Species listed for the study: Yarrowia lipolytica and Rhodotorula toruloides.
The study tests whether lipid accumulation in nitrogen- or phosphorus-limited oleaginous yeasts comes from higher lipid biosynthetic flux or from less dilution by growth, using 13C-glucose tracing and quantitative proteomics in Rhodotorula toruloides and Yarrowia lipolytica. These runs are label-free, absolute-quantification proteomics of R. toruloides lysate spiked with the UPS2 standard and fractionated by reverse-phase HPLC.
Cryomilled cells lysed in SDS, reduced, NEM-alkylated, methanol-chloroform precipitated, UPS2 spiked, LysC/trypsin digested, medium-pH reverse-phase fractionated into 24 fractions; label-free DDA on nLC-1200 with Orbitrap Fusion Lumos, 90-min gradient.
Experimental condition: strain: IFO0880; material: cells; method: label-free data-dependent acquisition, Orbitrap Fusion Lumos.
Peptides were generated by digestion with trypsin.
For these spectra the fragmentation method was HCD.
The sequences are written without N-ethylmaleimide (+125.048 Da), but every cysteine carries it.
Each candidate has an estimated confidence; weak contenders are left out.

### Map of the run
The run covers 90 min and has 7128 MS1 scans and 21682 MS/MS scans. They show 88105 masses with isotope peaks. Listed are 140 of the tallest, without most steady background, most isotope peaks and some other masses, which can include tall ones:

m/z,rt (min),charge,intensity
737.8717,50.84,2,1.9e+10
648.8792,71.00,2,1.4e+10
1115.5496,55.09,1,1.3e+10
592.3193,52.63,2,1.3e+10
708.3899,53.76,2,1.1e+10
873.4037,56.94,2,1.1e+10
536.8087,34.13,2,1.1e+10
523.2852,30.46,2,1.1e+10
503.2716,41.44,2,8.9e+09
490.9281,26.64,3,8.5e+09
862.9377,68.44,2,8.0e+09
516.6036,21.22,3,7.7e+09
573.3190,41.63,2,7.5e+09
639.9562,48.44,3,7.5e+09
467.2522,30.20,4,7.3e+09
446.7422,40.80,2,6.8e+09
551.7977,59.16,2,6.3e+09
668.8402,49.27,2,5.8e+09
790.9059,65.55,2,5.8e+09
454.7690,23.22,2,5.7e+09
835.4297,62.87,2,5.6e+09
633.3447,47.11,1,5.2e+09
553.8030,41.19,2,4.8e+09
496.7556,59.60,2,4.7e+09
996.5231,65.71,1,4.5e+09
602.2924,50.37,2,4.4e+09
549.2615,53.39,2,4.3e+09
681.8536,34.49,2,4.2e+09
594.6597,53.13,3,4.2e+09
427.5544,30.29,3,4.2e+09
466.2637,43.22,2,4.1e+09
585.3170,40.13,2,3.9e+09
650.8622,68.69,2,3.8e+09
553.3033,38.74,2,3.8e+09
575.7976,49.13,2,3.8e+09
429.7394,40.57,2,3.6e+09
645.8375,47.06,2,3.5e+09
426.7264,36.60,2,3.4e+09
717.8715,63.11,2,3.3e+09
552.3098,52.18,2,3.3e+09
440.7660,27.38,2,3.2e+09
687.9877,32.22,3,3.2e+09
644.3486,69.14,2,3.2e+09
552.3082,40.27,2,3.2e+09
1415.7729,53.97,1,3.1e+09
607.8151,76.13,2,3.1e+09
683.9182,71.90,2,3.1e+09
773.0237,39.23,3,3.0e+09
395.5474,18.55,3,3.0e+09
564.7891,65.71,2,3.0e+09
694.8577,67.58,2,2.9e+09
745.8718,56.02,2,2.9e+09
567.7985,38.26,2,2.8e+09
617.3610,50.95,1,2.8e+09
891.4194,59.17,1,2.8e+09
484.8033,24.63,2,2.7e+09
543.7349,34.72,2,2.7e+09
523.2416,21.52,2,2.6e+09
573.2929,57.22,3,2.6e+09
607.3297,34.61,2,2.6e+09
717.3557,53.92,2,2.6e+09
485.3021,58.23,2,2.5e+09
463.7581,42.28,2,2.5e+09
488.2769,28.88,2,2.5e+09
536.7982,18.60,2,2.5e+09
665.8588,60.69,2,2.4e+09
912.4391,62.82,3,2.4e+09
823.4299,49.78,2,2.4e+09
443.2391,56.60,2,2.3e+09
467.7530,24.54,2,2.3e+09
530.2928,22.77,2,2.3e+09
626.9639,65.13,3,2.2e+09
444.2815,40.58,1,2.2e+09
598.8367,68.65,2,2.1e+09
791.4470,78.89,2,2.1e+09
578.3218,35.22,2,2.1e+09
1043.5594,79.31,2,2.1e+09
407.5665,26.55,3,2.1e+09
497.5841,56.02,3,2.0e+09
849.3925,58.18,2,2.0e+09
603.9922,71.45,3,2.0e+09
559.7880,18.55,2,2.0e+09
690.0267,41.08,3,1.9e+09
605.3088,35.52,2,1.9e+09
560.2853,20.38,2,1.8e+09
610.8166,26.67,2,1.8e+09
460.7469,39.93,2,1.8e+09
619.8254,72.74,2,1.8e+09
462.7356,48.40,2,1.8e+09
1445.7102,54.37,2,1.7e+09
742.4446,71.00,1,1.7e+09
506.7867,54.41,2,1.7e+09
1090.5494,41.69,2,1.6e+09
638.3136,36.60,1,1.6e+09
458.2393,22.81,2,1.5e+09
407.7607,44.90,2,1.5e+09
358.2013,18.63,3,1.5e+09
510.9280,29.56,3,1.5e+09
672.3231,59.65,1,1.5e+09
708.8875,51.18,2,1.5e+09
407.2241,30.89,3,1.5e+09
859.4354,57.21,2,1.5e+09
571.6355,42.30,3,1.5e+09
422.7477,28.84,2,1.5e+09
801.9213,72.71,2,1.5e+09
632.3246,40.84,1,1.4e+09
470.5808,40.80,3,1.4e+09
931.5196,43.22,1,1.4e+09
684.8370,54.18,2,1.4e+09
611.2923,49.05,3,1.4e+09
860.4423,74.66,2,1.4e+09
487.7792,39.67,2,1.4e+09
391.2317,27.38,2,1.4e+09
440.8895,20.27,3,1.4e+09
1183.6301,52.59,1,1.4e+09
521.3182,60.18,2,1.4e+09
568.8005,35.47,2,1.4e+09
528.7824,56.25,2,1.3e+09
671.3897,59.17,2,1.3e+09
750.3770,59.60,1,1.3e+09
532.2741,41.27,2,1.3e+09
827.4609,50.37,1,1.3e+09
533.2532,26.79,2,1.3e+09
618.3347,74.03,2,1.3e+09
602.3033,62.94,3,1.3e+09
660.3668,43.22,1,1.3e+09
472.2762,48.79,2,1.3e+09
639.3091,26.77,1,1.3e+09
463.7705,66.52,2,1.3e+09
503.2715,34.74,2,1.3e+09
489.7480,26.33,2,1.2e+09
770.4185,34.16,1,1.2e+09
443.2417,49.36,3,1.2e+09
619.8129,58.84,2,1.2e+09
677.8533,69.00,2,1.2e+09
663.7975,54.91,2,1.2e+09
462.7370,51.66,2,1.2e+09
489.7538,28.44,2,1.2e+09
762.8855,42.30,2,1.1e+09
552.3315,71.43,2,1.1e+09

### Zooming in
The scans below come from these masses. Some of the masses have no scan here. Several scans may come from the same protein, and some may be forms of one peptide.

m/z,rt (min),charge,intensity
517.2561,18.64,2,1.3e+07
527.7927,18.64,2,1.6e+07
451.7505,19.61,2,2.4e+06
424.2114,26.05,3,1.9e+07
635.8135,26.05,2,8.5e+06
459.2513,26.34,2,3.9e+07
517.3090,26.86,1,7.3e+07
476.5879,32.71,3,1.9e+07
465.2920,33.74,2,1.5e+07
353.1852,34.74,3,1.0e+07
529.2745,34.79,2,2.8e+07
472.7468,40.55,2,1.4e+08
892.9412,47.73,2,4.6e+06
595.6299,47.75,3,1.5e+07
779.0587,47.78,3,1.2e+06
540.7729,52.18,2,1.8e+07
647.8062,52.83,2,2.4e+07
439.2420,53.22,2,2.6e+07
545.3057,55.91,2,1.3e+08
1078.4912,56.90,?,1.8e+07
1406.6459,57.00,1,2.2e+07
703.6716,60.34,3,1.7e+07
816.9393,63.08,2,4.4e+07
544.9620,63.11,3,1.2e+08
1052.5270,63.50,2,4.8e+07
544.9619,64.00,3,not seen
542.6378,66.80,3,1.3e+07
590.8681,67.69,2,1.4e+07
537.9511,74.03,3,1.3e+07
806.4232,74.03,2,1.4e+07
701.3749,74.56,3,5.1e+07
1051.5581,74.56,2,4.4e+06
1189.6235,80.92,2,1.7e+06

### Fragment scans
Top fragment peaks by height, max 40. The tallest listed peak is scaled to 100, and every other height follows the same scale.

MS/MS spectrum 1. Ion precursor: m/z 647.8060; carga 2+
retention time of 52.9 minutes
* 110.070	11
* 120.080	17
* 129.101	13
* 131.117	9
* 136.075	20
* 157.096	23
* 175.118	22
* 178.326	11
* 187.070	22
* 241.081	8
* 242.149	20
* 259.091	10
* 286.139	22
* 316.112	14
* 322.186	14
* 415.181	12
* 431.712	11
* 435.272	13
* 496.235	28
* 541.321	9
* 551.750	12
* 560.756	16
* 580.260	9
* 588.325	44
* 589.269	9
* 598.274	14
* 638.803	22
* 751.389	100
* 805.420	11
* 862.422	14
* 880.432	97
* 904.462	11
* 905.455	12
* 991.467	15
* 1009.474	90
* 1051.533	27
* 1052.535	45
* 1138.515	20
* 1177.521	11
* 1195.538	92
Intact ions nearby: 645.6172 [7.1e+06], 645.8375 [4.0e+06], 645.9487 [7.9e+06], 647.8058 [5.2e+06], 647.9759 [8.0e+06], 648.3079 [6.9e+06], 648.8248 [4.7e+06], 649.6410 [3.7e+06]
What it could be: {"VGEEEYH(ox)IFR": "90%"}
Marked peaks:
mz,ion
110.070,immonium H
120.080,immonium F
129.101,a_2+
136.075,immonium Y
157.096,b_2+
175.118,y_1+
187.070,internal-GE
241.081,internal-EE-H2O
259.091,internal-EE
286.139,b_3+
316.112,internal-GEE
322.186,y_2+
415.181,b_4+
431.712,y_6-H2O++
435.272,y_3+
496.235,y_7-H2O++
551.750,b_9-H2O++
560.756,b_9++
588.325,y_4+
589.269,y_9-H2O++
598.274,y_9++
638.803,precursor-H2O++
751.389,y_5+
862.422,y_6-H2O+
880.432,y_6+
991.467,y_7-H2O+
1009.474,y_7+
1138.515,y_8+
1177.521,y_9-H2O+
1195.538,y_9+

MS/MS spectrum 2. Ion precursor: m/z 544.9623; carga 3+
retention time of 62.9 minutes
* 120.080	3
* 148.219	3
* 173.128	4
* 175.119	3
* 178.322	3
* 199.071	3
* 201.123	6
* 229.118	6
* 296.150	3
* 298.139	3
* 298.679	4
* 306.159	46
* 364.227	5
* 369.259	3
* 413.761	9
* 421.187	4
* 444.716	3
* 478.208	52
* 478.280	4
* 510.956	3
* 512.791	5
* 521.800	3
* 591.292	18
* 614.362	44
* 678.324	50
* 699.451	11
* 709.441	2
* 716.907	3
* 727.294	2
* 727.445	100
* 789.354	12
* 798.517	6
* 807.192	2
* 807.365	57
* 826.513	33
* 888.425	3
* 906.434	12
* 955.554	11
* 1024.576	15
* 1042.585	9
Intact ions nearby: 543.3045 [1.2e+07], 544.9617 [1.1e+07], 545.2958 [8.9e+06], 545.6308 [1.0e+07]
What it could be: {"RLVSTGLVESLGDMR": "99%"}
Marked peaks:
mz,ion
173.128,internal-SL-CO
175.119,y_1+
201.123,internal-SL
229.118,internal-VE
296.150,y_5++
298.679,b_6-H2O++
306.159,y_2+
364.227,b_7++
369.259,b_3+
413.761,b_8++
421.187,y_3+
444.716,y_8-H2O++
478.208,y_4+
478.280,b_9++
512.791,b_10-H2O++
521.800,b_10++
591.292,y_5+
614.362,b_6+
678.324,y_6+
699.451,a_7+
709.441,b_7-H2O+
727.445,b_7+
789.354,y_7-H2O+
798.517,a_8+
807.365,y_7+
826.513,b_8+
888.425,y_8-H2O+
906.434,y_8+
955.554,b_9+
1024.576,b_10-H2O+
1042.585,b_10+

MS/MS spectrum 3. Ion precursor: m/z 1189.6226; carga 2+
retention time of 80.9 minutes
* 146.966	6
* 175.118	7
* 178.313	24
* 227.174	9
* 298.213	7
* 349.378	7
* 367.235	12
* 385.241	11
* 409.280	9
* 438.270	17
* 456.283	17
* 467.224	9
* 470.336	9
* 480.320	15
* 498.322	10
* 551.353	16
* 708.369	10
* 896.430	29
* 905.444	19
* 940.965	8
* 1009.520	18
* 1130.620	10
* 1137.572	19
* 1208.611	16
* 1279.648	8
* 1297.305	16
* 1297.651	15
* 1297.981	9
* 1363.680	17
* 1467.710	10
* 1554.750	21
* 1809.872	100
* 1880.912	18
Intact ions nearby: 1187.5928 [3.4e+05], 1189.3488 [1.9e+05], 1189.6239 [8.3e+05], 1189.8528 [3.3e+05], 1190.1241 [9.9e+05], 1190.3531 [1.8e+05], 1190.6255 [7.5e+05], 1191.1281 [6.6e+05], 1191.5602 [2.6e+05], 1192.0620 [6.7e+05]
What it could be: {"LLASLAPSASSTAAQLGMLQYER": "99%"}
Marked peaks:
mz,ion
175.118,y_1+
227.174,b_2+
298.213,b_3+
367.235,b_4-H2O+
385.241,b_4+
467.224,y_3+
470.336,a_5+
480.320,b_5-H2O+
498.322,b_5+
551.353,b_6-H2O+
708.369,y_5+
896.430,y_7+
905.444,y_17++
940.965,y_18++
1009.520,y_8+
1137.572,y_9+
1208.611,y_10+
1279.648,y_11+
1363.680,y_12-NH3+
1467.710,y_13+
1554.750,y_14+
1809.872,y_17+
1880.912,y_18+

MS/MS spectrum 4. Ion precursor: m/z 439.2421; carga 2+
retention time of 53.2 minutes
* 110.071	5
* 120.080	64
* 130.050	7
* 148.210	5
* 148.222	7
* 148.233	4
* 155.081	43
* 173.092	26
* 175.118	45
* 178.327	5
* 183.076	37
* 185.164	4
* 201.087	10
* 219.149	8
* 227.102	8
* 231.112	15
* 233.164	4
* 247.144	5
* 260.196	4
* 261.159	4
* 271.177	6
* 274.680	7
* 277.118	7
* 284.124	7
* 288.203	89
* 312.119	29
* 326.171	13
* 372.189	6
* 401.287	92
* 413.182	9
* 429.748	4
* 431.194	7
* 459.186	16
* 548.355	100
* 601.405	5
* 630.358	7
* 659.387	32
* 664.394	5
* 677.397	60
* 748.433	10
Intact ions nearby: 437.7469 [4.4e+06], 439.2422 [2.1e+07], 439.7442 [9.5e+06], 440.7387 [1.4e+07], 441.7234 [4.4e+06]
What it could be: {"EAEFLLR": "99%"}
Marked peaks:
mz,ion
120.080,immonium F
173.092,a_2+
175.118,y_1+
183.076,b_2-H2O+
201.087,b_2+
233.164,internal-FL-CO
261.159,internal-FL
271.177,y_2-NH3+
274.680,y_4++
277.118,internal-EF
288.203,y_2+
312.119,b_3-H2O+
401.287,y_3+
459.186,b_4-H2O+
548.355,y_4+
659.387,y_5-H2O+
677.397,y_5+
748.433,y_6+

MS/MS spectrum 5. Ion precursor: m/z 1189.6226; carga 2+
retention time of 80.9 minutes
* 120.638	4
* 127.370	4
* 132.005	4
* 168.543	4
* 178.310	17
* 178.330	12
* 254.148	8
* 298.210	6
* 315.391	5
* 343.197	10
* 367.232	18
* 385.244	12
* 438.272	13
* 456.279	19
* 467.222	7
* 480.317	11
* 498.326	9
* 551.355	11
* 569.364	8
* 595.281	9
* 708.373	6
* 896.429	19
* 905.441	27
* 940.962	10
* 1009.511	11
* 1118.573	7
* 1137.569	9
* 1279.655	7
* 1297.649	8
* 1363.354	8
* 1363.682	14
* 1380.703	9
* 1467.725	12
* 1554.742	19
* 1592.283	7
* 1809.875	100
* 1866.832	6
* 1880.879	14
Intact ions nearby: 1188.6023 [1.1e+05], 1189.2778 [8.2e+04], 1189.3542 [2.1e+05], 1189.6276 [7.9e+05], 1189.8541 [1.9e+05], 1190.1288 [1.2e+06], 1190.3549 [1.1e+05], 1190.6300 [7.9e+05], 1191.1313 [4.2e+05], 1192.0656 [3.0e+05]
The same precursor as scan 3 and at about the same time. Shared peaks include that scan's y_8+, y_9+, y_11+, y_13+, y_14+, y_17+, y_17++ and y_18++.
What it could be: {"LLASLAPSASSTAAQLGMLQYER": "99%"}
Marked peaks:
mz,ion
298.210,b_3+
343.197,internal-ASLA
367.232,b_4-H2O+
385.244,b_4+
467.222,y_3+
480.317,b_5-H2O+
498.326,b_5+
551.355,b_6-H2O+
569.364,b_6+
595.281,y_4+
708.373,y_5+
896.429,y_7+
905.441,y_17++
940.962,y_18++
1009.511,y_8+
1137.569,y_9+
1279.655,y_11+
1363.682,y_12-NH3+
1380.703,y_12+
1467.725,y_13+
1554.742,y_14+
1809.875,y_17+

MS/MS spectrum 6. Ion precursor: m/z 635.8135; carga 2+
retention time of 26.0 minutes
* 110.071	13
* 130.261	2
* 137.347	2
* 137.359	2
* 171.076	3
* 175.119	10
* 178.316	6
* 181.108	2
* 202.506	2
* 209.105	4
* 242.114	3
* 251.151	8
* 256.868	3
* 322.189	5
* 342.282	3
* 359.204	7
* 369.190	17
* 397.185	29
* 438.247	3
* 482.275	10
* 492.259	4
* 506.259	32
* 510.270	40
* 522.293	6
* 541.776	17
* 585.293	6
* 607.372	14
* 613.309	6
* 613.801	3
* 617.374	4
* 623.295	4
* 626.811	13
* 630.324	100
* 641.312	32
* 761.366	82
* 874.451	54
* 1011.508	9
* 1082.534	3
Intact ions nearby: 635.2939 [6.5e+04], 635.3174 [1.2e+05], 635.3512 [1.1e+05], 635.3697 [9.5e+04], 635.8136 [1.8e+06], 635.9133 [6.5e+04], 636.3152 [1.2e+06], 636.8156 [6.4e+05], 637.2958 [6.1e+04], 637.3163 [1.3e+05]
What it could be: {"TSAHLMPSSPSR": "99%"}
Marked peaks:
mz,ion
110.071,immonium H
171.076,b_2-H2O+
175.119,y_1+
181.108,internal-AH-CO
209.105,internal-AH
242.114,b_3-H2O+
251.151,internal-HL
322.189,internal-AHL
359.204,y_3+
369.190,a_4+
397.185,b_4+
482.275,a_5+
492.259,b_5-H2O+
506.259,y_9++
510.270,b_5+
541.776,y_10++
585.293,y_11++
623.295,b_6-H2O+
626.811,precursor-H2O++
630.324,y_6+
641.312,b_6+
761.366,y_7+
874.451,y_8+
1011.508,y_9+

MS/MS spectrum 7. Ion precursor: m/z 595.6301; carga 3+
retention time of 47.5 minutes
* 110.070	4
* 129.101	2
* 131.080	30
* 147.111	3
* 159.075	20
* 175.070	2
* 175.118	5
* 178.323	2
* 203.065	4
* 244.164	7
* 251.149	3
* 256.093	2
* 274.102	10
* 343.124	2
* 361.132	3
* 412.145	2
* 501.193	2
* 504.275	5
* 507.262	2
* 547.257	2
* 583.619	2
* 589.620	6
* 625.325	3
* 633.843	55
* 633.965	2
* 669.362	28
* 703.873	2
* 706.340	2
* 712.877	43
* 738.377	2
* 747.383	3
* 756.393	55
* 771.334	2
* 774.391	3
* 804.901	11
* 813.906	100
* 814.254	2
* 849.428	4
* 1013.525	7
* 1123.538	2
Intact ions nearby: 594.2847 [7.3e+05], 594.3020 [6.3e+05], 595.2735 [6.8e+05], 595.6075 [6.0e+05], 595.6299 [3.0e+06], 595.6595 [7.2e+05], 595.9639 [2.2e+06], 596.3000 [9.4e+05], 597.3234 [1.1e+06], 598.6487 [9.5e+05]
What it could be: {"SADSSAPRPPLSDLTDR": "99%"}
Marked peaks:
mz,ion
131.080,a_2+
159.075,b_2+
175.070,internal-SS
175.118,y_1+
203.065,internal-DS
256.093,b_3-H2O+
274.102,b_3+
343.124,b_4-H2O+
361.132,b_4+
501.193,b_6-H2O+
504.275,y_4+
507.262,y_9++
589.620,precursor-H2O+++
625.325,y_11-NH3++
633.843,y_11++
669.362,y_12++
703.873,y_13-H2O++
706.340,y_6+
712.877,y_13++
747.383,y_14-H2O++
756.393,y_14++
804.901,y_15-H2O++
813.906,y_15++
849.428,y_16++
1013.525,y_9+

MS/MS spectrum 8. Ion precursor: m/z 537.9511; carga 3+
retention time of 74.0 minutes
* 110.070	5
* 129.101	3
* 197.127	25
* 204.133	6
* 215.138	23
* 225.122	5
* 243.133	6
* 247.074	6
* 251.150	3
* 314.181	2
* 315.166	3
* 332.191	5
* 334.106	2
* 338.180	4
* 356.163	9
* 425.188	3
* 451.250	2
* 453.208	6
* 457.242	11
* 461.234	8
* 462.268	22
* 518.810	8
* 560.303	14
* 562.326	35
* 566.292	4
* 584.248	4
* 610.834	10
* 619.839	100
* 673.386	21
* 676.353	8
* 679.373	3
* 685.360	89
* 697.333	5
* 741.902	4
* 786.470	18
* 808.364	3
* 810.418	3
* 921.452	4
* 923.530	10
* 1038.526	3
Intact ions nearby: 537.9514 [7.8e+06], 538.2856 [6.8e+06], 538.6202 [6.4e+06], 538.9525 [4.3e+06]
What it could be: {"ELMDSLHILVEQGK": "99%"}
Marked peaks:
mz,ion
110.070,immonium H
129.101,y_1-H2O+
204.133,y_2+
215.138,a_2+
225.122,b_2-H2O+
243.133,b_2+
247.074,internal-MD
251.150,internal-LH
314.181,y_3-H2O+
315.166,y_3-NH3+
332.191,y_3+
334.106,internal-MDS
338.180,internal-SLH
356.163,b_3-H2O+
453.208,internal-DSLH
457.242,y_12+++
461.234,y_4+
462.268,y_8++
518.810,y_9++
560.303,y_5+
562.326,y_10++
610.834,y_11-H2O++
619.839,y_11++
673.386,y_6+
676.353,y_12-H2O++
685.360,y_12++
741.902,y_13++
786.470,y_7+
808.364,b_7-H2O+
921.452,b_8-H2O+
923.530,y_8+

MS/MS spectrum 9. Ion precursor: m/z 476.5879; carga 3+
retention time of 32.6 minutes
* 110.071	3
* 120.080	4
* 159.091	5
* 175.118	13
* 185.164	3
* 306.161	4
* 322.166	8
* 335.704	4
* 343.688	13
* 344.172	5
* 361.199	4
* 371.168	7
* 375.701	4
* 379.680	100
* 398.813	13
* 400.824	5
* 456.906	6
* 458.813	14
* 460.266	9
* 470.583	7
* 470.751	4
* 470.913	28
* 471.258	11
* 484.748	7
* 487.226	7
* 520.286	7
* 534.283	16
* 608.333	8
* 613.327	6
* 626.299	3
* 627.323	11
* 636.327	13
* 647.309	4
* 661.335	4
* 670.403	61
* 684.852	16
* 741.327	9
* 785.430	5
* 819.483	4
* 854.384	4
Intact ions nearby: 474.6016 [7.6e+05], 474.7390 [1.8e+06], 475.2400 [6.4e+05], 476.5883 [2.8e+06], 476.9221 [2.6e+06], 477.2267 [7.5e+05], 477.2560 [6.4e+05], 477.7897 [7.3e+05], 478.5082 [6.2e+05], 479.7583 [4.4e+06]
What it could be: {"RGGSERDPIVWR": "99%"}
Marked peaks:
mz,ion
159.091,immonium W
175.118,y_1+
322.166,b_6++
335.704,y_5++
344.172,y_2-NH3+
361.199,y_2+
371.168,b_7-NH3++
379.680,b_7++
460.266,y_3+
470.583,precursor-H2O+++
470.913,precursor-NH3+++
484.748,b_9++
487.226,b_5+
534.283,b_10++
626.299,b_6-NH3+
627.323,b_11++
636.327,y_11++
670.403,y_5+
741.327,b_7-NH3+
785.430,y_6+

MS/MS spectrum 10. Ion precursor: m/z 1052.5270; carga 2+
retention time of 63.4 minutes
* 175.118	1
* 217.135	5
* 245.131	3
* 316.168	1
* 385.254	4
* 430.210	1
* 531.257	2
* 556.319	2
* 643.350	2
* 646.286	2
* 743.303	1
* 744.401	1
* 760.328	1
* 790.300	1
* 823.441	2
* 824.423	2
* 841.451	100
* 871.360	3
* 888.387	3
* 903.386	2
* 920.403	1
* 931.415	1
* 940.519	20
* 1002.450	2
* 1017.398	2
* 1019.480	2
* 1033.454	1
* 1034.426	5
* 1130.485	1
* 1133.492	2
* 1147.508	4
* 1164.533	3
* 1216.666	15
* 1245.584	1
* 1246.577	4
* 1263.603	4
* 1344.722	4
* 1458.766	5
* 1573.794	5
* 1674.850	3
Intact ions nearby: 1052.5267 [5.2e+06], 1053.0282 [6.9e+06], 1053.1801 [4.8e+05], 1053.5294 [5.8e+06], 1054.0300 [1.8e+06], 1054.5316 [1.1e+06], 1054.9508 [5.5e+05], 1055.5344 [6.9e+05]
What it could be: {"MIANTDNQYLVPTSGNPLR": "99%"}
Marked peaks:
mz,ion
175.118,y_1+
217.135,a_2+
245.131,b_2+
316.168,b_3+
385.254,y_3+
430.210,b_4+
531.257,b_5+
556.319,y_5+
643.350,y_6+
646.286,b_6+
743.303,b_7-NH3+
744.401,y_7+
760.328,b_7+
823.441,y_8-H2O+
824.423,y_8-NH3+
841.451,y_8+
871.360,b_8-NH3+
888.387,b_8+
940.519,y_9+
1034.426,b_9-NH3+
1147.508,b_10-NH3+
1164.533,b_10+
1216.666,y_11+
1245.584,b_11-H2O+
1246.577,b_11-NH3+
1263.603,b_11+
1344.722,y_12+
1458.766,y_13+
1573.794,y_14+
1674.850,y_15+

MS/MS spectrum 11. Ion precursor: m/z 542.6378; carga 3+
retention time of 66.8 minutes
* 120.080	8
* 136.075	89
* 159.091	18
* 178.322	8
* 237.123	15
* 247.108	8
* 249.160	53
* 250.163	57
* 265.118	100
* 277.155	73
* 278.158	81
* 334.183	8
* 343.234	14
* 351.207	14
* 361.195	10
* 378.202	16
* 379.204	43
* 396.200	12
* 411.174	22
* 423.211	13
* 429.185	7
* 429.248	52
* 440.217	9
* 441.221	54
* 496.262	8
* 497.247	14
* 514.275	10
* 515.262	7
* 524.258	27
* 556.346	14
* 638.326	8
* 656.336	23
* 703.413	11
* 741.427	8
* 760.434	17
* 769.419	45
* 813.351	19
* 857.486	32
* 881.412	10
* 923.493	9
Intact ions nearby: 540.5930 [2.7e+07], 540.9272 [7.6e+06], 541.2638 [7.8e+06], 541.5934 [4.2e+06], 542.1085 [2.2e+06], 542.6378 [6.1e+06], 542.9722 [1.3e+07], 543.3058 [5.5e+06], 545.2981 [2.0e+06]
What it could be: {"EGDRVVLPGFGGVPVK": "90%"}
Marked peaks:
mz,ion
120.080,immonium F
250.163,y_5++
343.234,y_3+
429.248,y_9++
515.262,internal-PGFGGV
556.346,y_6+
638.326,b_6-H2O+
656.336,b_6+
703.413,y_7+
741.427,a_7+
760.434,y_8+
769.419,b_7+
857.486,y_9+
923.493,b_9+

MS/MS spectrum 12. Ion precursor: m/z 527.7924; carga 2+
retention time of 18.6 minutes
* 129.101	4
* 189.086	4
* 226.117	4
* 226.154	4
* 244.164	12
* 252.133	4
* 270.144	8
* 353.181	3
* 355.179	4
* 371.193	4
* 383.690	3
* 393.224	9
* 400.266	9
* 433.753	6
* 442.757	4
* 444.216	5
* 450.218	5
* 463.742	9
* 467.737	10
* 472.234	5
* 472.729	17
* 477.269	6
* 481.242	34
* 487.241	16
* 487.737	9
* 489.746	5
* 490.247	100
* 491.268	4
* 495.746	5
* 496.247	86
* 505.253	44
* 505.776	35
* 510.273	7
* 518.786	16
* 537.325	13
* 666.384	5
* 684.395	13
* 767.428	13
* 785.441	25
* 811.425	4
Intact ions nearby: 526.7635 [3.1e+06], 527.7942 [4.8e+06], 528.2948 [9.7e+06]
What it could be: no confident match

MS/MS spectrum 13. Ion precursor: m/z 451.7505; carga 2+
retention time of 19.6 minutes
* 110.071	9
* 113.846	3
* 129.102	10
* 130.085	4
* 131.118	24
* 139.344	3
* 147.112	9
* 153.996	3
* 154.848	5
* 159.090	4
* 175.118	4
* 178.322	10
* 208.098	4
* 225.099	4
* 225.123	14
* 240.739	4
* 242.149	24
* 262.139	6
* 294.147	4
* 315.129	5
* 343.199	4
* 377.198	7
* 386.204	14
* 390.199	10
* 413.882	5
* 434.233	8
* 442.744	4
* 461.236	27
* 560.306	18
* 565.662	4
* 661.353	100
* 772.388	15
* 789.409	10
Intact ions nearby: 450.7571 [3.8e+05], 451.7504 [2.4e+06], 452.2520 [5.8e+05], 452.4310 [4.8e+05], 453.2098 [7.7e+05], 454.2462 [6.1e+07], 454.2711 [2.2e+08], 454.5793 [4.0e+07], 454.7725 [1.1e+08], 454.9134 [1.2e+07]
What it could be: {"LQTVAGADK": "99%"}
Marked peaks:
mz,ion
129.102,y_1-H2O+
130.085,y_1-NH3+
147.112,y_1+
225.123,b_2-NH3+
242.149,b_2+
262.139,y_2+
315.129,internal-AGAD
343.199,b_3+
386.204,y_8-H2O++
390.199,y_4+
442.744,precursor-H2O++
461.236,y_5+
560.306,y_6+
661.353,y_7+
772.388,y_8-NH3+
789.409,y_8+

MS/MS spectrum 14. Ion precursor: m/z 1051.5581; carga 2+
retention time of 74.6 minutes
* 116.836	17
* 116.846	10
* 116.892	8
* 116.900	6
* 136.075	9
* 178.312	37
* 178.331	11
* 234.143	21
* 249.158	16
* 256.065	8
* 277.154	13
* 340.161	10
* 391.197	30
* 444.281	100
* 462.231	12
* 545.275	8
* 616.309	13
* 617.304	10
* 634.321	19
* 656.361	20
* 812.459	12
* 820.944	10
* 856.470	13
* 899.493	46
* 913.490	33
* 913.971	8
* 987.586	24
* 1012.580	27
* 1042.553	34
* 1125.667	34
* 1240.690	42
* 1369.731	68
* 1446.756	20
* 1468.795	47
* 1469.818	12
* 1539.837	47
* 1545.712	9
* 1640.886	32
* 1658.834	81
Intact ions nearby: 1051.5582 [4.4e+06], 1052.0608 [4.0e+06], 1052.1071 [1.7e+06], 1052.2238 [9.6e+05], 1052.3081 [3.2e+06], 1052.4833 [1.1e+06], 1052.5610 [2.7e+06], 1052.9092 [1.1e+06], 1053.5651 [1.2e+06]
What it could be: {"LYNATAVEDLISRPDPLSK": "99%"}
Marked peaks:
mz,ion
136.075,immonium Y
234.143,y_2+
249.158,a_2+
277.154,b_2+
391.197,b_3+
444.281,y_4+
462.231,b_4+
545.275,b_5-H2O+
616.309,b_6-H2O+
634.321,b_6+
656.361,y_6+
812.459,y_7+
820.944,y_15++
856.470,y_16++
899.493,y_8+
913.490,y_17++
1012.580,y_9+
1042.553,precursor-H2O++
1125.667,y_10+
1240.690,y_11+
1369.731,y_12+
1446.756,b_13+
1468.795,y_13+
1539.837,y_14+
1640.886,y_15+
1658.834,b_15+

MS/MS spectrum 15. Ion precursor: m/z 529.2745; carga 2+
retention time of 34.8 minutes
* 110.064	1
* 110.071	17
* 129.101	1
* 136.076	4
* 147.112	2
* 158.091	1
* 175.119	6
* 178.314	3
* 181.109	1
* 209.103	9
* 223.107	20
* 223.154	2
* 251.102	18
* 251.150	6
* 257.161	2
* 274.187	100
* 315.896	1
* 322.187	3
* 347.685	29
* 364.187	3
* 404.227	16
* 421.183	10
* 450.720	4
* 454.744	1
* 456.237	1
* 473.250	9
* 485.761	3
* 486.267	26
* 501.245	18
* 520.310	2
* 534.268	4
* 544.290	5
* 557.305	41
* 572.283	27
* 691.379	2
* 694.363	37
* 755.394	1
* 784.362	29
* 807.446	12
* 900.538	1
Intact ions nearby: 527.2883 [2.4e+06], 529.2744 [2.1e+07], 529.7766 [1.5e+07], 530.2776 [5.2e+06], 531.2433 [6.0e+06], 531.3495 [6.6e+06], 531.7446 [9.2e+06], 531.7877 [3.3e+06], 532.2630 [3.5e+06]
What it could be: {"SYLHAPDVR": "99%"}
Marked peaks:
mz,ion
110.071,immonium H
136.076,immonium Y
158.091,y_1-NH3+
175.119,y_1+
181.109,internal-HA-CO
209.103,internal-HA
223.107,a_2+
223.154,internal-LH-CO
251.102,b_2+
251.150,internal-LH
257.161,y_2-NH3+
274.187,y_2+
322.187,internal-LHA
347.685,y_6++
364.187,b_3+
404.227,y_7++
421.183,internal-HAPD
473.250,a_4+
485.761,y_8++
486.267,y_4+
501.245,b_4+
544.290,a_5+
557.305,y_5+
572.283,b_5+
694.363,y_6+
784.362,b_7+
807.446,y_7+

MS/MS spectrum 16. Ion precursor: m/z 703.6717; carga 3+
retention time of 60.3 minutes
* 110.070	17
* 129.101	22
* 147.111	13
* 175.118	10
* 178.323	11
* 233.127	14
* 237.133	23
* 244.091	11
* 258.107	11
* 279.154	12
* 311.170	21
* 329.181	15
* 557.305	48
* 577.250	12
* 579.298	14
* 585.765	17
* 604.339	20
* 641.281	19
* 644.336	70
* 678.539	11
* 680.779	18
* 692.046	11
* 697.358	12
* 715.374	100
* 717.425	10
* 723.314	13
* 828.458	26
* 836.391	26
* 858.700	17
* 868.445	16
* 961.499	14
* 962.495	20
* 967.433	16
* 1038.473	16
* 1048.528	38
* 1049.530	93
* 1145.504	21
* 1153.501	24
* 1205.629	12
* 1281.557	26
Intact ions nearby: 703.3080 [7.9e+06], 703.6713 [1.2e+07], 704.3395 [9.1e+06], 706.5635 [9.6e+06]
What it could be: {"NENDHLLMADQLASPVEGR": "99%"}
Marked peaks:
mz,ion
110.070,immonium H
175.118,y_1+
244.091,b_2+
279.154,y_5++
557.305,y_5+
577.250,b_10++
641.281,b_11++
644.336,y_6+
697.358,y_7-H2O+
715.374,y_7+
723.314,b_6+
828.458,y_8+
836.391,b_7+
967.433,b_8+
1038.473,b_9+
1153.501,b_10+
1281.557,b_11+

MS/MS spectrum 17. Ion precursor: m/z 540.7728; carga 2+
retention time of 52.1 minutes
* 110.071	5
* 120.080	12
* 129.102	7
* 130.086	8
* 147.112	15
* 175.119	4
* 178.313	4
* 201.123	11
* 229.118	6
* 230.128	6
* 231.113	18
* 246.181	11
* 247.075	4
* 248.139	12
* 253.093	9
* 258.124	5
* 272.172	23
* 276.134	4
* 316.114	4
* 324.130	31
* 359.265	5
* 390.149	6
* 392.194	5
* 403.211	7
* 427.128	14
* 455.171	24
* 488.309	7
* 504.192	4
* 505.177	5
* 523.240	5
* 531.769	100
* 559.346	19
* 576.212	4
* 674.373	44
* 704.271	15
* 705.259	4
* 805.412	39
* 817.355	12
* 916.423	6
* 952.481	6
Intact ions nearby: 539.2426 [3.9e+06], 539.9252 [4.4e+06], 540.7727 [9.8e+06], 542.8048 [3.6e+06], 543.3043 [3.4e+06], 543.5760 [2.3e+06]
What it could be: no reliable match

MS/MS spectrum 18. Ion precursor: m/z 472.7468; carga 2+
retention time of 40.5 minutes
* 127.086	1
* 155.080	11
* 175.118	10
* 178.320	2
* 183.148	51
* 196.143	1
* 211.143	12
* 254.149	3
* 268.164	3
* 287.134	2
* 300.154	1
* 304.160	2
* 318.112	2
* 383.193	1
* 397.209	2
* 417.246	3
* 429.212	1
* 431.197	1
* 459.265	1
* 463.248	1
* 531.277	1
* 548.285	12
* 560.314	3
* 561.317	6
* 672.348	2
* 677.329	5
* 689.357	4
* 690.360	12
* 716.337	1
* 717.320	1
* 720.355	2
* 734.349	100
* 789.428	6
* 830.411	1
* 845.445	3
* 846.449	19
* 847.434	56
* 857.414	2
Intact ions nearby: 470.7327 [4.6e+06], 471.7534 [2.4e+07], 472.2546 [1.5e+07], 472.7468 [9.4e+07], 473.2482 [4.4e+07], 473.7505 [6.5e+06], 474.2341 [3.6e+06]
What it could be: {"PLGEMIER": "99%"}
Marked peaks:
mz,ion
175.118,y_1+
183.148,a_2+
211.143,b_2+
268.164,b_3+
287.134,y_2-NH3+
300.154,internal-LGE
304.160,y_2+
318.112,internal-GEM
397.209,b_4+
417.246,y_3+
431.197,internal-LGEM
548.285,y_4+
677.329,y_5+
716.337,y_6-H2O+
717.320,y_6-NH3+
734.349,y_6+
830.411,y_7-NH3+
847.434,y_7+

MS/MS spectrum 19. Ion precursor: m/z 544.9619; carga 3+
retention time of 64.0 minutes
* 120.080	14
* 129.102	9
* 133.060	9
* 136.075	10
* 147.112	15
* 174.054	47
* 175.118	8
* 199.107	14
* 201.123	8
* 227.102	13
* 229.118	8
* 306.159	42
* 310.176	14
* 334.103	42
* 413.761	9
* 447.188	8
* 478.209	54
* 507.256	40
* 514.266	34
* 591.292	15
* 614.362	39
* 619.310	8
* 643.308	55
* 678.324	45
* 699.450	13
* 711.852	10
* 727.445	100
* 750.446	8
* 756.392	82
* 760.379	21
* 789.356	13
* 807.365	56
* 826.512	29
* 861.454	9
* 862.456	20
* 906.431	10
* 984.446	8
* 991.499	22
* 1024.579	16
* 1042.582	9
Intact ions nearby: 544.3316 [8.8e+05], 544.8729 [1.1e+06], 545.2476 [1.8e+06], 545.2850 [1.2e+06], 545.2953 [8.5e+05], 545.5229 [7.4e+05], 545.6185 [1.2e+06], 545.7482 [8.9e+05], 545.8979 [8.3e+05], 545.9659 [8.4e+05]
Same precursor as scan 2. Recurring here: scan 2's b_10+, y_1+, y_2+, y_4+, y_5+, y_6+, y_7+ and y_8+.
What it could be: {"RLVSTGLVESLGDMR": "99%"}
Marked peaks:
mz,ion
175.118,y_1+
201.123,internal-SL
229.118,internal-VE
306.159,y_2+
413.761,b_8++
478.209,y_4+
591.292,y_5+
614.362,b_6+
678.324,y_6+
699.450,a_7+
727.445,b_7+
789.356,y_7-H2O+
807.365,y_7+
826.512,b_8+
906.431,y_8+
1024.579,b_10-H2O+
1042.582,b_10+

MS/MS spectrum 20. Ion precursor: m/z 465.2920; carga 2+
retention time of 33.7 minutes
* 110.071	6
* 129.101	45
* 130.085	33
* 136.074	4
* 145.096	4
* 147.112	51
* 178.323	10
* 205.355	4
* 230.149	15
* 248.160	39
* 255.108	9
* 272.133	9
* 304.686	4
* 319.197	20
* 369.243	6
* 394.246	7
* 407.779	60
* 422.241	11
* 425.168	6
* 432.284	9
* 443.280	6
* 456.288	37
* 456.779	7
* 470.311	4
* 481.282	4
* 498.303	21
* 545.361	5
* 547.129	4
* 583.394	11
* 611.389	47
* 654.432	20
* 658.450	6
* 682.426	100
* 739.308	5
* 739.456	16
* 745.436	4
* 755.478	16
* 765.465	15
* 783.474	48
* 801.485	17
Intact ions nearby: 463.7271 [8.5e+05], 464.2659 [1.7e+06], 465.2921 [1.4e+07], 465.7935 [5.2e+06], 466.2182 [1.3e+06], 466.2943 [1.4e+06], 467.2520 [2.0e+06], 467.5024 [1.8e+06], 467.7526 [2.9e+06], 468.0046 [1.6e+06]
What it could be: {"DRLIIATK": "99%"}
Marked peaks:
mz,ion
129.101,y_1-H2O+
130.085,y_1-NH3+
147.112,y_1+
230.149,y_2-H2O+
248.160,y_2+
255.108,b_2-NH3+
272.133,b_2+
319.197,y_3+
407.779,y_7++
432.284,y_4+
456.288,precursor-H2O++
456.779,precursor-NH3++
470.311,a_4+
481.282,b_4-NH3+
498.303,b_4+
545.361,y_5+
583.394,a_5+
611.389,b_5+
654.432,a_6+
658.450,y_6+
682.426,b_6+
755.478,a_7+
765.465,b_7-H2O+
783.474,b_7+

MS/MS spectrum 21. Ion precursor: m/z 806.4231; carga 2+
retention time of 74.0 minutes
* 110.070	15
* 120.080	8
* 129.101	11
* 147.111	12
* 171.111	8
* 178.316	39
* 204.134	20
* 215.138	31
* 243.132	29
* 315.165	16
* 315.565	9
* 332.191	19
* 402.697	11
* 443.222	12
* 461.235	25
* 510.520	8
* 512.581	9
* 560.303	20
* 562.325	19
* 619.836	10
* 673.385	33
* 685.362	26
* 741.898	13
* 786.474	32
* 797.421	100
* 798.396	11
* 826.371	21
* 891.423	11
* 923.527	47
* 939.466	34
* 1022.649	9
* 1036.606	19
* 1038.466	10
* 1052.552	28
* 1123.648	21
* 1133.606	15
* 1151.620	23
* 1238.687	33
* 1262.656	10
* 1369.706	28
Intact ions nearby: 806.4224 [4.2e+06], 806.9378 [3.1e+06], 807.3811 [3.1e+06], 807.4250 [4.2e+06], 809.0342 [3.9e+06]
Same neutral mass as scan 8, in a different charge state and at about the same time. The peaks in common include that scan's y_5+, y_6+, y_7+, y_8+, y_10++, y_11++, y_12++ and y_13++.
What it could be: {"ELMDSLHILVEQGK": "99%"}
Marked peaks:
mz,ion
110.070,immonium H
129.101,y_1-H2O+
147.111,y_1+
204.134,y_2+
215.138,a_2+
243.132,b_2+
315.165,y_3-NH3+
332.191,y_3+
443.222,y_4-H2O+
461.235,y_4+
560.303,y_5+
562.325,y_10++
619.836,y_11++
673.385,y_6+
685.362,y_12++
741.898,y_13++
786.474,y_7+
797.421,precursor-H2O++
826.371,b_7+
923.527,y_8+
939.466,b_8+
1036.606,y_9+
1052.552,b_9+
1123.648,y_10+
1133.606,b_10-H2O+
1151.620,b_10+
1238.687,y_11+
1262.656,b_11-H2O+
1369.706,y_12+

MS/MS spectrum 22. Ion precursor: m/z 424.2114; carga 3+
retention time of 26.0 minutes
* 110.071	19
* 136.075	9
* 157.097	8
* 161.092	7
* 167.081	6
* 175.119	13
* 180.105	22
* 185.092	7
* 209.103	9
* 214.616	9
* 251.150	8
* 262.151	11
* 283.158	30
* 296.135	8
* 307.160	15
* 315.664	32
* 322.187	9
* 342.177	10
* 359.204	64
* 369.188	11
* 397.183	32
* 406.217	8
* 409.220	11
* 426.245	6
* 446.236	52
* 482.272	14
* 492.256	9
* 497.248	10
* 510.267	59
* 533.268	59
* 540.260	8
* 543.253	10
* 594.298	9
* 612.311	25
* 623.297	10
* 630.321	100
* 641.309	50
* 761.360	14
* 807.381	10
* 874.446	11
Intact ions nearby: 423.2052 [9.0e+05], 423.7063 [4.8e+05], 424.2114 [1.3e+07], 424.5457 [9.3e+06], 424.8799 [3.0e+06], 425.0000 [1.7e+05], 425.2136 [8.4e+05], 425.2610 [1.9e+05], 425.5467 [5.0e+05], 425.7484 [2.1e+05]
Same neutral mass as scan 6, at another charge and at about the same time. Recurring here: that scan's b_4+, b_5+, b_6+, y_1+, y_3+, y_6+, y_7+ and y_8+.
What it could be: {"TSAHLMPSSPSR": "99%"}
Marked peaks:
mz,ion
110.071,immonium H
157.097,internal-PS-CO
161.092,a_2+
167.081,internal-PS-H2O
175.119,y_1+
180.105,y_3++
185.092,internal-PS
209.103,internal-AH
214.616,y_4-H2O++
251.150,internal-HL
262.151,y_2+
296.135,internal-SAH
315.664,y_6++
322.187,internal-AHL
342.177,y_3-NH3+
359.204,y_3+
369.188,a_4+
397.183,b_4+
409.220,internal-SAHL
446.236,y_4+
482.272,a_5+
492.256,b_5-H2O+
497.248,y_9-H2O++
510.267,b_5+
533.268,y_5+
612.311,y_6-H2O+
623.297,b_6-H2O+
630.321,y_6+
641.309,b_6+
761.360,y_7+
807.381,b_8-H2O+
874.446,y_8+

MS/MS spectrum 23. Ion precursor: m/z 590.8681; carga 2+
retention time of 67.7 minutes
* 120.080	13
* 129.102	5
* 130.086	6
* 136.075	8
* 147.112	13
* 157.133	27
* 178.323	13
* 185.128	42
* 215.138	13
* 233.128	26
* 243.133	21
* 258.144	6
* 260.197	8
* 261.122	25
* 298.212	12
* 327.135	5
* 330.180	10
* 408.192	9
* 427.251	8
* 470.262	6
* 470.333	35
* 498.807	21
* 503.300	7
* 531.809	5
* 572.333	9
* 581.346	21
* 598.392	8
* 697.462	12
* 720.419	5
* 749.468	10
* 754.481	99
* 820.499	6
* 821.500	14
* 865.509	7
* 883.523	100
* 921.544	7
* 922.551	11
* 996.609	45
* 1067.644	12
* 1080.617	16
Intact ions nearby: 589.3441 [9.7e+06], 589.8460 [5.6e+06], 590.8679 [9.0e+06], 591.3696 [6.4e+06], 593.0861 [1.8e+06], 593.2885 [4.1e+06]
What it could be: {"LAIEGVQPLIK": "99%"}
Marked peaks:
mz,ion
129.102,y_1-H2O+
130.086,y_1-NH3+
147.112,y_1+
157.133,a_2+
185.128,b_2+
215.138,internal-IE-CO
243.133,internal-IE
260.197,y_2+
298.212,b_3+
427.251,b_4+
470.333,y_4+
498.807,y_9++
598.392,y_5+
697.462,y_6+
754.481,y_7+
865.509,y_8-H2O+
883.523,y_8+
921.544,b_9+
996.609,y_9+
1067.644,y_10+

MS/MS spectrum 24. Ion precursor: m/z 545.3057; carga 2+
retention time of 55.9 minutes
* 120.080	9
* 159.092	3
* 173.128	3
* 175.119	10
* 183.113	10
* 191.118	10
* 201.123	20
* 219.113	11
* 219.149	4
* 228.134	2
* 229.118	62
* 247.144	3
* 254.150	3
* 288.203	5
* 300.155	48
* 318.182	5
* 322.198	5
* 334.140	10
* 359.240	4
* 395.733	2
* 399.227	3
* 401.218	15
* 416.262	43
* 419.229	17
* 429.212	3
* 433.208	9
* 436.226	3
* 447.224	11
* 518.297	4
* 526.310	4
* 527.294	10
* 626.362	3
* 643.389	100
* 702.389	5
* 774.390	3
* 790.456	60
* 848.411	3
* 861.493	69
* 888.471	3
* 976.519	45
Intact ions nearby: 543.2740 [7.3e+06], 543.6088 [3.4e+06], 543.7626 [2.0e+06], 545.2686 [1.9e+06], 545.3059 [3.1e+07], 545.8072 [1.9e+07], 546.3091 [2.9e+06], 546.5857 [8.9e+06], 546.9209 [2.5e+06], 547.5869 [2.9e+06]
What it could be: {"LDAFVQGALR": "99%"}
Marked peaks:
mz,ion
120.080,immonium F
175.119,y_1+
191.118,internal-AF-CO
201.123,a_2+
219.113,internal-AF
219.149,internal-FV-CO
228.134,internal-VQ
229.118,b_2+
247.144,internal-FV
288.203,y_2+
300.155,b_3+
318.182,internal-AFV
322.198,y_6++
334.140,internal-DAF
359.240,y_3+
395.733,y_7++
416.262,y_4+
419.229,a_4+
429.212,b_4-H2O+
433.208,internal-DAFV
447.224,b_4+
527.294,y_5-NH3+
626.362,y_6-NH3+
643.389,y_6+
790.456,y_7+
861.493,y_8+
976.519,y_9+

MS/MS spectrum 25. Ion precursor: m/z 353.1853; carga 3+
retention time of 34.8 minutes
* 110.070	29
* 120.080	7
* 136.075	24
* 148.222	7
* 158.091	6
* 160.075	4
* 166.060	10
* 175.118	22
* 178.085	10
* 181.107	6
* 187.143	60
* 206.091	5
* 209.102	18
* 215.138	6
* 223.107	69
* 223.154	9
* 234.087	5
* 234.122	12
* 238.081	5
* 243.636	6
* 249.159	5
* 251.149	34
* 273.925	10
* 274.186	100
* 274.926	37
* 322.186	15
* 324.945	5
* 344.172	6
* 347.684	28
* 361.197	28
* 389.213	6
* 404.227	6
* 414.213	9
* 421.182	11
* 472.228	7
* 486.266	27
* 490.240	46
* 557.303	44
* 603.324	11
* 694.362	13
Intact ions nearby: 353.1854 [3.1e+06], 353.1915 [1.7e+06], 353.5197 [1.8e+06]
The same neutral mass as scan 15, at another charge and at about the same time. Shared peaks include scan 15's y_1+, y_2+, y_4+, y_5+, y_6+, y_6++ and y_7++.
What it could be: {"SYLHAPDVR": "99%"}
Marked peaks:
mz,ion
110.070,immonium H
136.075,immonium Y
158.091,y_1-NH3+
175.118,y_1+
181.107,internal-HA-CO
209.102,internal-HA
223.107,a_2+
223.154,internal-LH-CO
243.636,y_4++
251.149,internal-LH
274.186,y_2+
322.186,internal-LHA
347.684,y_6++
389.213,y_3+
404.227,y_7++
414.213,internal-YLH
421.182,internal-HAPD
486.266,y_4+
557.303,y_5+
694.362,y_6+

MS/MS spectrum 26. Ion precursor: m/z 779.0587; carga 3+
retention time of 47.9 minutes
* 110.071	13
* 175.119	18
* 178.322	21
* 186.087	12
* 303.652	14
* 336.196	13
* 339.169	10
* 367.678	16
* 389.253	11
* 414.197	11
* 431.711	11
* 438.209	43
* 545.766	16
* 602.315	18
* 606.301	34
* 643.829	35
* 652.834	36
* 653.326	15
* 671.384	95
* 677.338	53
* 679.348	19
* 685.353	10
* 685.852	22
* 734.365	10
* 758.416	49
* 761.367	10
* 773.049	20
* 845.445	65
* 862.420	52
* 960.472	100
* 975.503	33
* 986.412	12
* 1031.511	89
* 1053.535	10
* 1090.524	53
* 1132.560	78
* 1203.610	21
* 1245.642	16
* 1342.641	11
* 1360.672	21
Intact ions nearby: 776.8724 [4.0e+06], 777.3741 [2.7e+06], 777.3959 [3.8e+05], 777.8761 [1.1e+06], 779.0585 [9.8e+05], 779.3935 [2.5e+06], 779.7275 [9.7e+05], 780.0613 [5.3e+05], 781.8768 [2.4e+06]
What it could be: {"HTAQPAAGQIDLTADSSPNATIR": "99%"}
Marked peaks:
mz,ion
110.071,immonium H
175.119,y_1+
186.087,internal-GQ
303.652,b_6++
336.196,y_6++
339.169,b_7++
367.678,b_8++
389.253,y_3+
414.197,internal-GQID
431.711,b_9++
438.209,b_4+
545.766,b_11++
602.315,b_12++
606.301,b_6+
643.829,b_13-H2O++
652.834,b_13++
671.384,y_6+
677.338,b_7+
679.348,b_14-H2O++
734.365,b_8+
758.416,y_7+
773.049,precursor-H2O+++
845.445,y_8+
862.420,b_9+
960.472,y_9+
975.503,b_10+
1031.511,y_10+
1090.524,b_11+
1132.560,y_11+
1203.610,b_12+
1245.642,y_12+
1360.672,y_13+

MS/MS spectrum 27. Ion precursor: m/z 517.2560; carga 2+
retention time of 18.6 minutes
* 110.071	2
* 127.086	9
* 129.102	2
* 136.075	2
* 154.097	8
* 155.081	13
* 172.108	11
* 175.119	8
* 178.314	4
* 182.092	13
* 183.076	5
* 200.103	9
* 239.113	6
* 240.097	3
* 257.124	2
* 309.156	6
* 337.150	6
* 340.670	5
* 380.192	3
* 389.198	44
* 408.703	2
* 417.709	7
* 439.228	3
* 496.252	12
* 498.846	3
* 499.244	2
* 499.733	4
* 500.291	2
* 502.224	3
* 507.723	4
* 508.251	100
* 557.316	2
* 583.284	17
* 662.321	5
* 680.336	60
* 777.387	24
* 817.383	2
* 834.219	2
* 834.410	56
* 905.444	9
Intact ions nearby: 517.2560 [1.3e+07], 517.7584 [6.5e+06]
What it could be: {"QAGPPSGTYR": "99%"}
Marked peaks:
mz,ion
127.086,internal-GP-CO
136.075,immonium Y
155.081,internal-GP
172.108,a_2+
175.119,y_1+
182.092,b_2-H2O+
183.076,b_2-NH3+
200.103,b_2+
239.113,b_3-H2O+
240.097,b_3-NH3+
257.124,b_3+
337.150,b_4-NH3+
340.670,y_6++
380.192,y_7-H2O++
389.198,y_7++
408.703,y_8-H2O++
417.709,y_8++
439.228,y_3+
496.252,y_4+
508.251,precursor-H2O++
583.284,y_5+
662.321,y_6-H2O+
680.336,y_6+
777.387,y_7+
817.383,y_8-NH3+
834.410,y_8+
905.444,y_9+

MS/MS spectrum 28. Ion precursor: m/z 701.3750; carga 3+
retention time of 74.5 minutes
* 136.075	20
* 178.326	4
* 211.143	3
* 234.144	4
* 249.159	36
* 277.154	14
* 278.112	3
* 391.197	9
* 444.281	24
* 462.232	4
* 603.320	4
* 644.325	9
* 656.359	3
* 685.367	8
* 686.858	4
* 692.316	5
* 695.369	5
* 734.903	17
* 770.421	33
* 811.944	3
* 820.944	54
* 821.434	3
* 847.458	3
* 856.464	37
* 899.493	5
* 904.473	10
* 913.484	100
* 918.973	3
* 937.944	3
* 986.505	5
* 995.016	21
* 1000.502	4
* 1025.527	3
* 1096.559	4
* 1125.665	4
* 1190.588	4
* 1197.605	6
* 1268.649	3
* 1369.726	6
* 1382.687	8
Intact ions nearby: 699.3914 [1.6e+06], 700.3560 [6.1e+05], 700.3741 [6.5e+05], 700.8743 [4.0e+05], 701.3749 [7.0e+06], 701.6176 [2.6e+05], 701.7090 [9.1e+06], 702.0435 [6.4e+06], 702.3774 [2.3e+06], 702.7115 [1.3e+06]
Same neutral mass as scan 14, in a different charge state and at about the same time. Recurring here: that scan's y_4+, y_6+, y_8+, y_10+, y_12+, y_15++, y_16++ and y_17++.
What it could be: {"LYNATAVEDLISRPDPLSK": "99%"}
Marked peaks:
mz,ion
136.075,immonium Y
211.143,internal-PL
234.144,y_2+
249.159,a_2+
277.154,b_2+
278.112,internal-YN
391.197,b_3+
444.281,y_4+
462.232,b_4+
656.359,y_6+
685.367,y_12++
695.369,precursor-H2O+++
734.903,y_13++
770.421,y_14++
811.944,y_15-H2O++
820.944,y_15++
847.458,y_16-H2O++
856.464,y_16++
899.493,y_8+
904.473,y_17-H2O++
913.484,y_17++
986.505,y_18-NH3++
995.016,y_18++
1125.665,y_10+
1369.726,y_12+

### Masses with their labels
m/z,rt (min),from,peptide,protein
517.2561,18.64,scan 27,QAGPPSGTYR,Translation initiation factor 3 N-terminal domain-containing protein (A0A2T0A3D3)
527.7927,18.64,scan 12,unknown,-
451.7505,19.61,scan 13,LQTVAGADK,UDP-N-acetylglucosamine diphosphorylase (A0A0K3C7I8)
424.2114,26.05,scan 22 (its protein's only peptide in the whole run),TSAHLMPSSPSR,Chloride channel protein (A0A0K3CG23) (rests on one peptide)
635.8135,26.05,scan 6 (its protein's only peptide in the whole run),TSAHLMPSSPSR,Chloride channel protein (A0A0K3CG23) (rests on one peptide)
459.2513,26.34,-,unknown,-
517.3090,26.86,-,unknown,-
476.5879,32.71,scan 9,RGGSERDPIVWR,Proteophosphoglycan ppg4 (A0A2S9ZYB9)
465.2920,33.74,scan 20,DRLIIATK,BY PROTMAP: gi|472580647|gb|EMS18431.1| aryl-alcohol dehydrogenase [Rhodosporidium toruloides NP11] gi|647397134|emb|CDR39928.1| RHTO0S04e12156g1_1 [Rhodosporidium toruloides] (A0A0K3CIH7)
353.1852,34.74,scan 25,SYLHAPDVR,DNA-directed RNA polymerase subunit (A0A2T0AIQ4)
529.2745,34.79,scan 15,SYLHAPDVR,DNA-directed RNA polymerase subunit (A0A2T0AIQ4)
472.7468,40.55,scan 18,PLGEMIER,TBP-associated factor 6 (A0A0K3CHR4)
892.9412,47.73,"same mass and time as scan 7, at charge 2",SADSSAPRPPLSDLTDR,TBP-associated factor 6 (A0A0K3CHR4)
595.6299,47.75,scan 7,SADSSAPRPPLSDLTDR,TBP-associated factor 6 (A0A0K3CHR4)
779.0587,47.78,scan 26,HTAQPAAGQIDLTADSSPNATIR,Actin-related protein (A0A2T0AJP9)
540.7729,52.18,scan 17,unknown,-
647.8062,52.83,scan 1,VGEEEYH(ox)IFR,BY PROTMAP: gi|472586385|gb|EMS23913.1| chaperonin GroES [Rhodosporidium toruloides NP11] gi|647397527|emb|CDR40605.1| RHTO0S05e05402g1_1 [Rhodosporidium toruloides] (A0A0K3CK32)
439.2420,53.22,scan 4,EAEFLLR,Proteophosphoglycan ppg4 (A0A2S9ZYB9)
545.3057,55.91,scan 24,LDAFVQGALR,DNA-directed RNA polymerase subunit (A0A2T0AIQ4)
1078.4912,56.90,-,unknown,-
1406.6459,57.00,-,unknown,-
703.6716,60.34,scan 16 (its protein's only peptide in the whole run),NENDHLLMADQLASPVEGR,BY PROTMAP: gi|342319092|gb|EGU11043.1| Ras-related GTP-binding protein C [Rhodotorula glutinis ATCC 204091] (A0A0K3CBD5) (rests on one peptide)
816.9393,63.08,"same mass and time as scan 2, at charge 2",RLVSTGLVESLGDMR,Thiazole biosynthetic enzyme (A0A0K3CNT2)
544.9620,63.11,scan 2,RLVSTGLVESLGDMR,Thiazole biosynthetic enzyme (A0A0K3CNT2)
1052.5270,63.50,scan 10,MIANTDNQYLVPTSGNPLR,DNA-directed RNA polymerase subunit (A0A2T0AIQ4)
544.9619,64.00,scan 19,RLVSTGLVESLGDMR,Thiazole biosynthetic enzyme (A0A0K3CNT2)
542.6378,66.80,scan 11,EGDRVVLPGFGGVPVK,BY PROTMAP: gi|472586385|gb|EMS23913.1| chaperonin GroES [Rhodosporidium toruloides NP11] gi|647397527|emb|CDR40605.1| RHTO0S05e05402g1_1 [Rhodosporidium toruloides] (A0A0K3CK32)
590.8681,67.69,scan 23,LAIEGVQPLIK,TBP-associated factor 6 (A0A0K3CHR4)
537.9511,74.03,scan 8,ELMDSLHILVEQGK,BY PROTMAP: gi|472580647|gb|EMS18431.1| aryl-alcohol dehydrogenase [Rhodosporidium toruloides NP11] gi|647397134|emb|CDR39928.1| RHTO0S04e12156g1_1 [Rhodosporidium toruloides] (A0A0K3CIH7)
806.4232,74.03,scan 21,ELMDSLHILVEQGK,BY PROTMAP: gi|472580647|gb|EMS18431.1| aryl-alcohol dehydrogenase [Rhodosporidium toruloides NP11] gi|647397134|emb|CDR39928.1| RHTO0S04e12156g1_1 [Rhodosporidium toruloides] (A0A0K3CIH7)
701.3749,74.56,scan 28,LYNATAVEDLISRPDPLSK,Thiazole biosynthetic enzyme (A0A0K3CNT2)
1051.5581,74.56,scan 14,LYNATAVEDLISRPDPLSK,Thiazole biosynthetic enzyme (A0A0K3CNT2)
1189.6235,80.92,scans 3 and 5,LLASLAPSASSTAAQLGMLQYER,Actin-related protein (A0A2T0AJP9)

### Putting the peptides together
- Scans 1 and 11: 2 peptides of BY PROTMAP: gi|472586385|gb|EMS23913.1| chaperonin GroES [Rhodosporidium toruloides NP11] gi|647397527|emb|CDR40605.1| RHTO0S05e05402g1_1 [Rhodosporidium toruloides] (FGENESH: predicted gene_12.80, A0A0K3CK32). These scans cover residues 70-95 of its 105 residues.
- Scans 2, 14, 19 and 28: 2 peptides of Thiazole biosynthetic enzyme (FGENESH: predicted gene_9.38, A0A0K3CNT2). These scans cover residues 210-228 and 282-296 of its 383 residues.
- Scans 3, 5 and 26: 2 peptides of Actin-related protein (AAT19DRAFT_9238, A0A2T0AJP9). These scans cover residues 327-349 and 366-388 of its 558 residues.
- Scans 4 and 9: 2 peptides of Proteophosphoglycan ppg4 (AAT19DRAFT_10915, A0A2S9ZYB9). These scans cover residues 135-146 and 618-624 of its 731 residues.
- Scans 7, 18 and 23: 3 peptides of TBP-associated factor 6 (FGENESH: predicted gene_7.276, A0A0K3CHR4). These scans cover residues 134-144, 391-398 and 428-444 of its 509 residues.
- Scans 8, 20 and 21: 2 peptides of BY PROTMAP: gi|472580647|gb|EMS18431.1| aryl-alcohol dehydrogenase [Rhodosporidium toruloides NP11] gi|647397134|emb|CDR39928.1| RHTO0S04e12156g1_1 [Rhodosporidium toruloides] (FGENESH: predicted gene_8.479, A0A0K3CIH7). These scans cover residues 95-102 and 160-173 of its 387 residues.
- Scans 10, 15, 24 and 25: 3 peptides of DNA-directed RNA polymerase subunit (AAT19DRAFT_8942, A0A2T0AIQ4). These scans cover residues 17-25, 187-196 and 738-756 of its 1782 residues.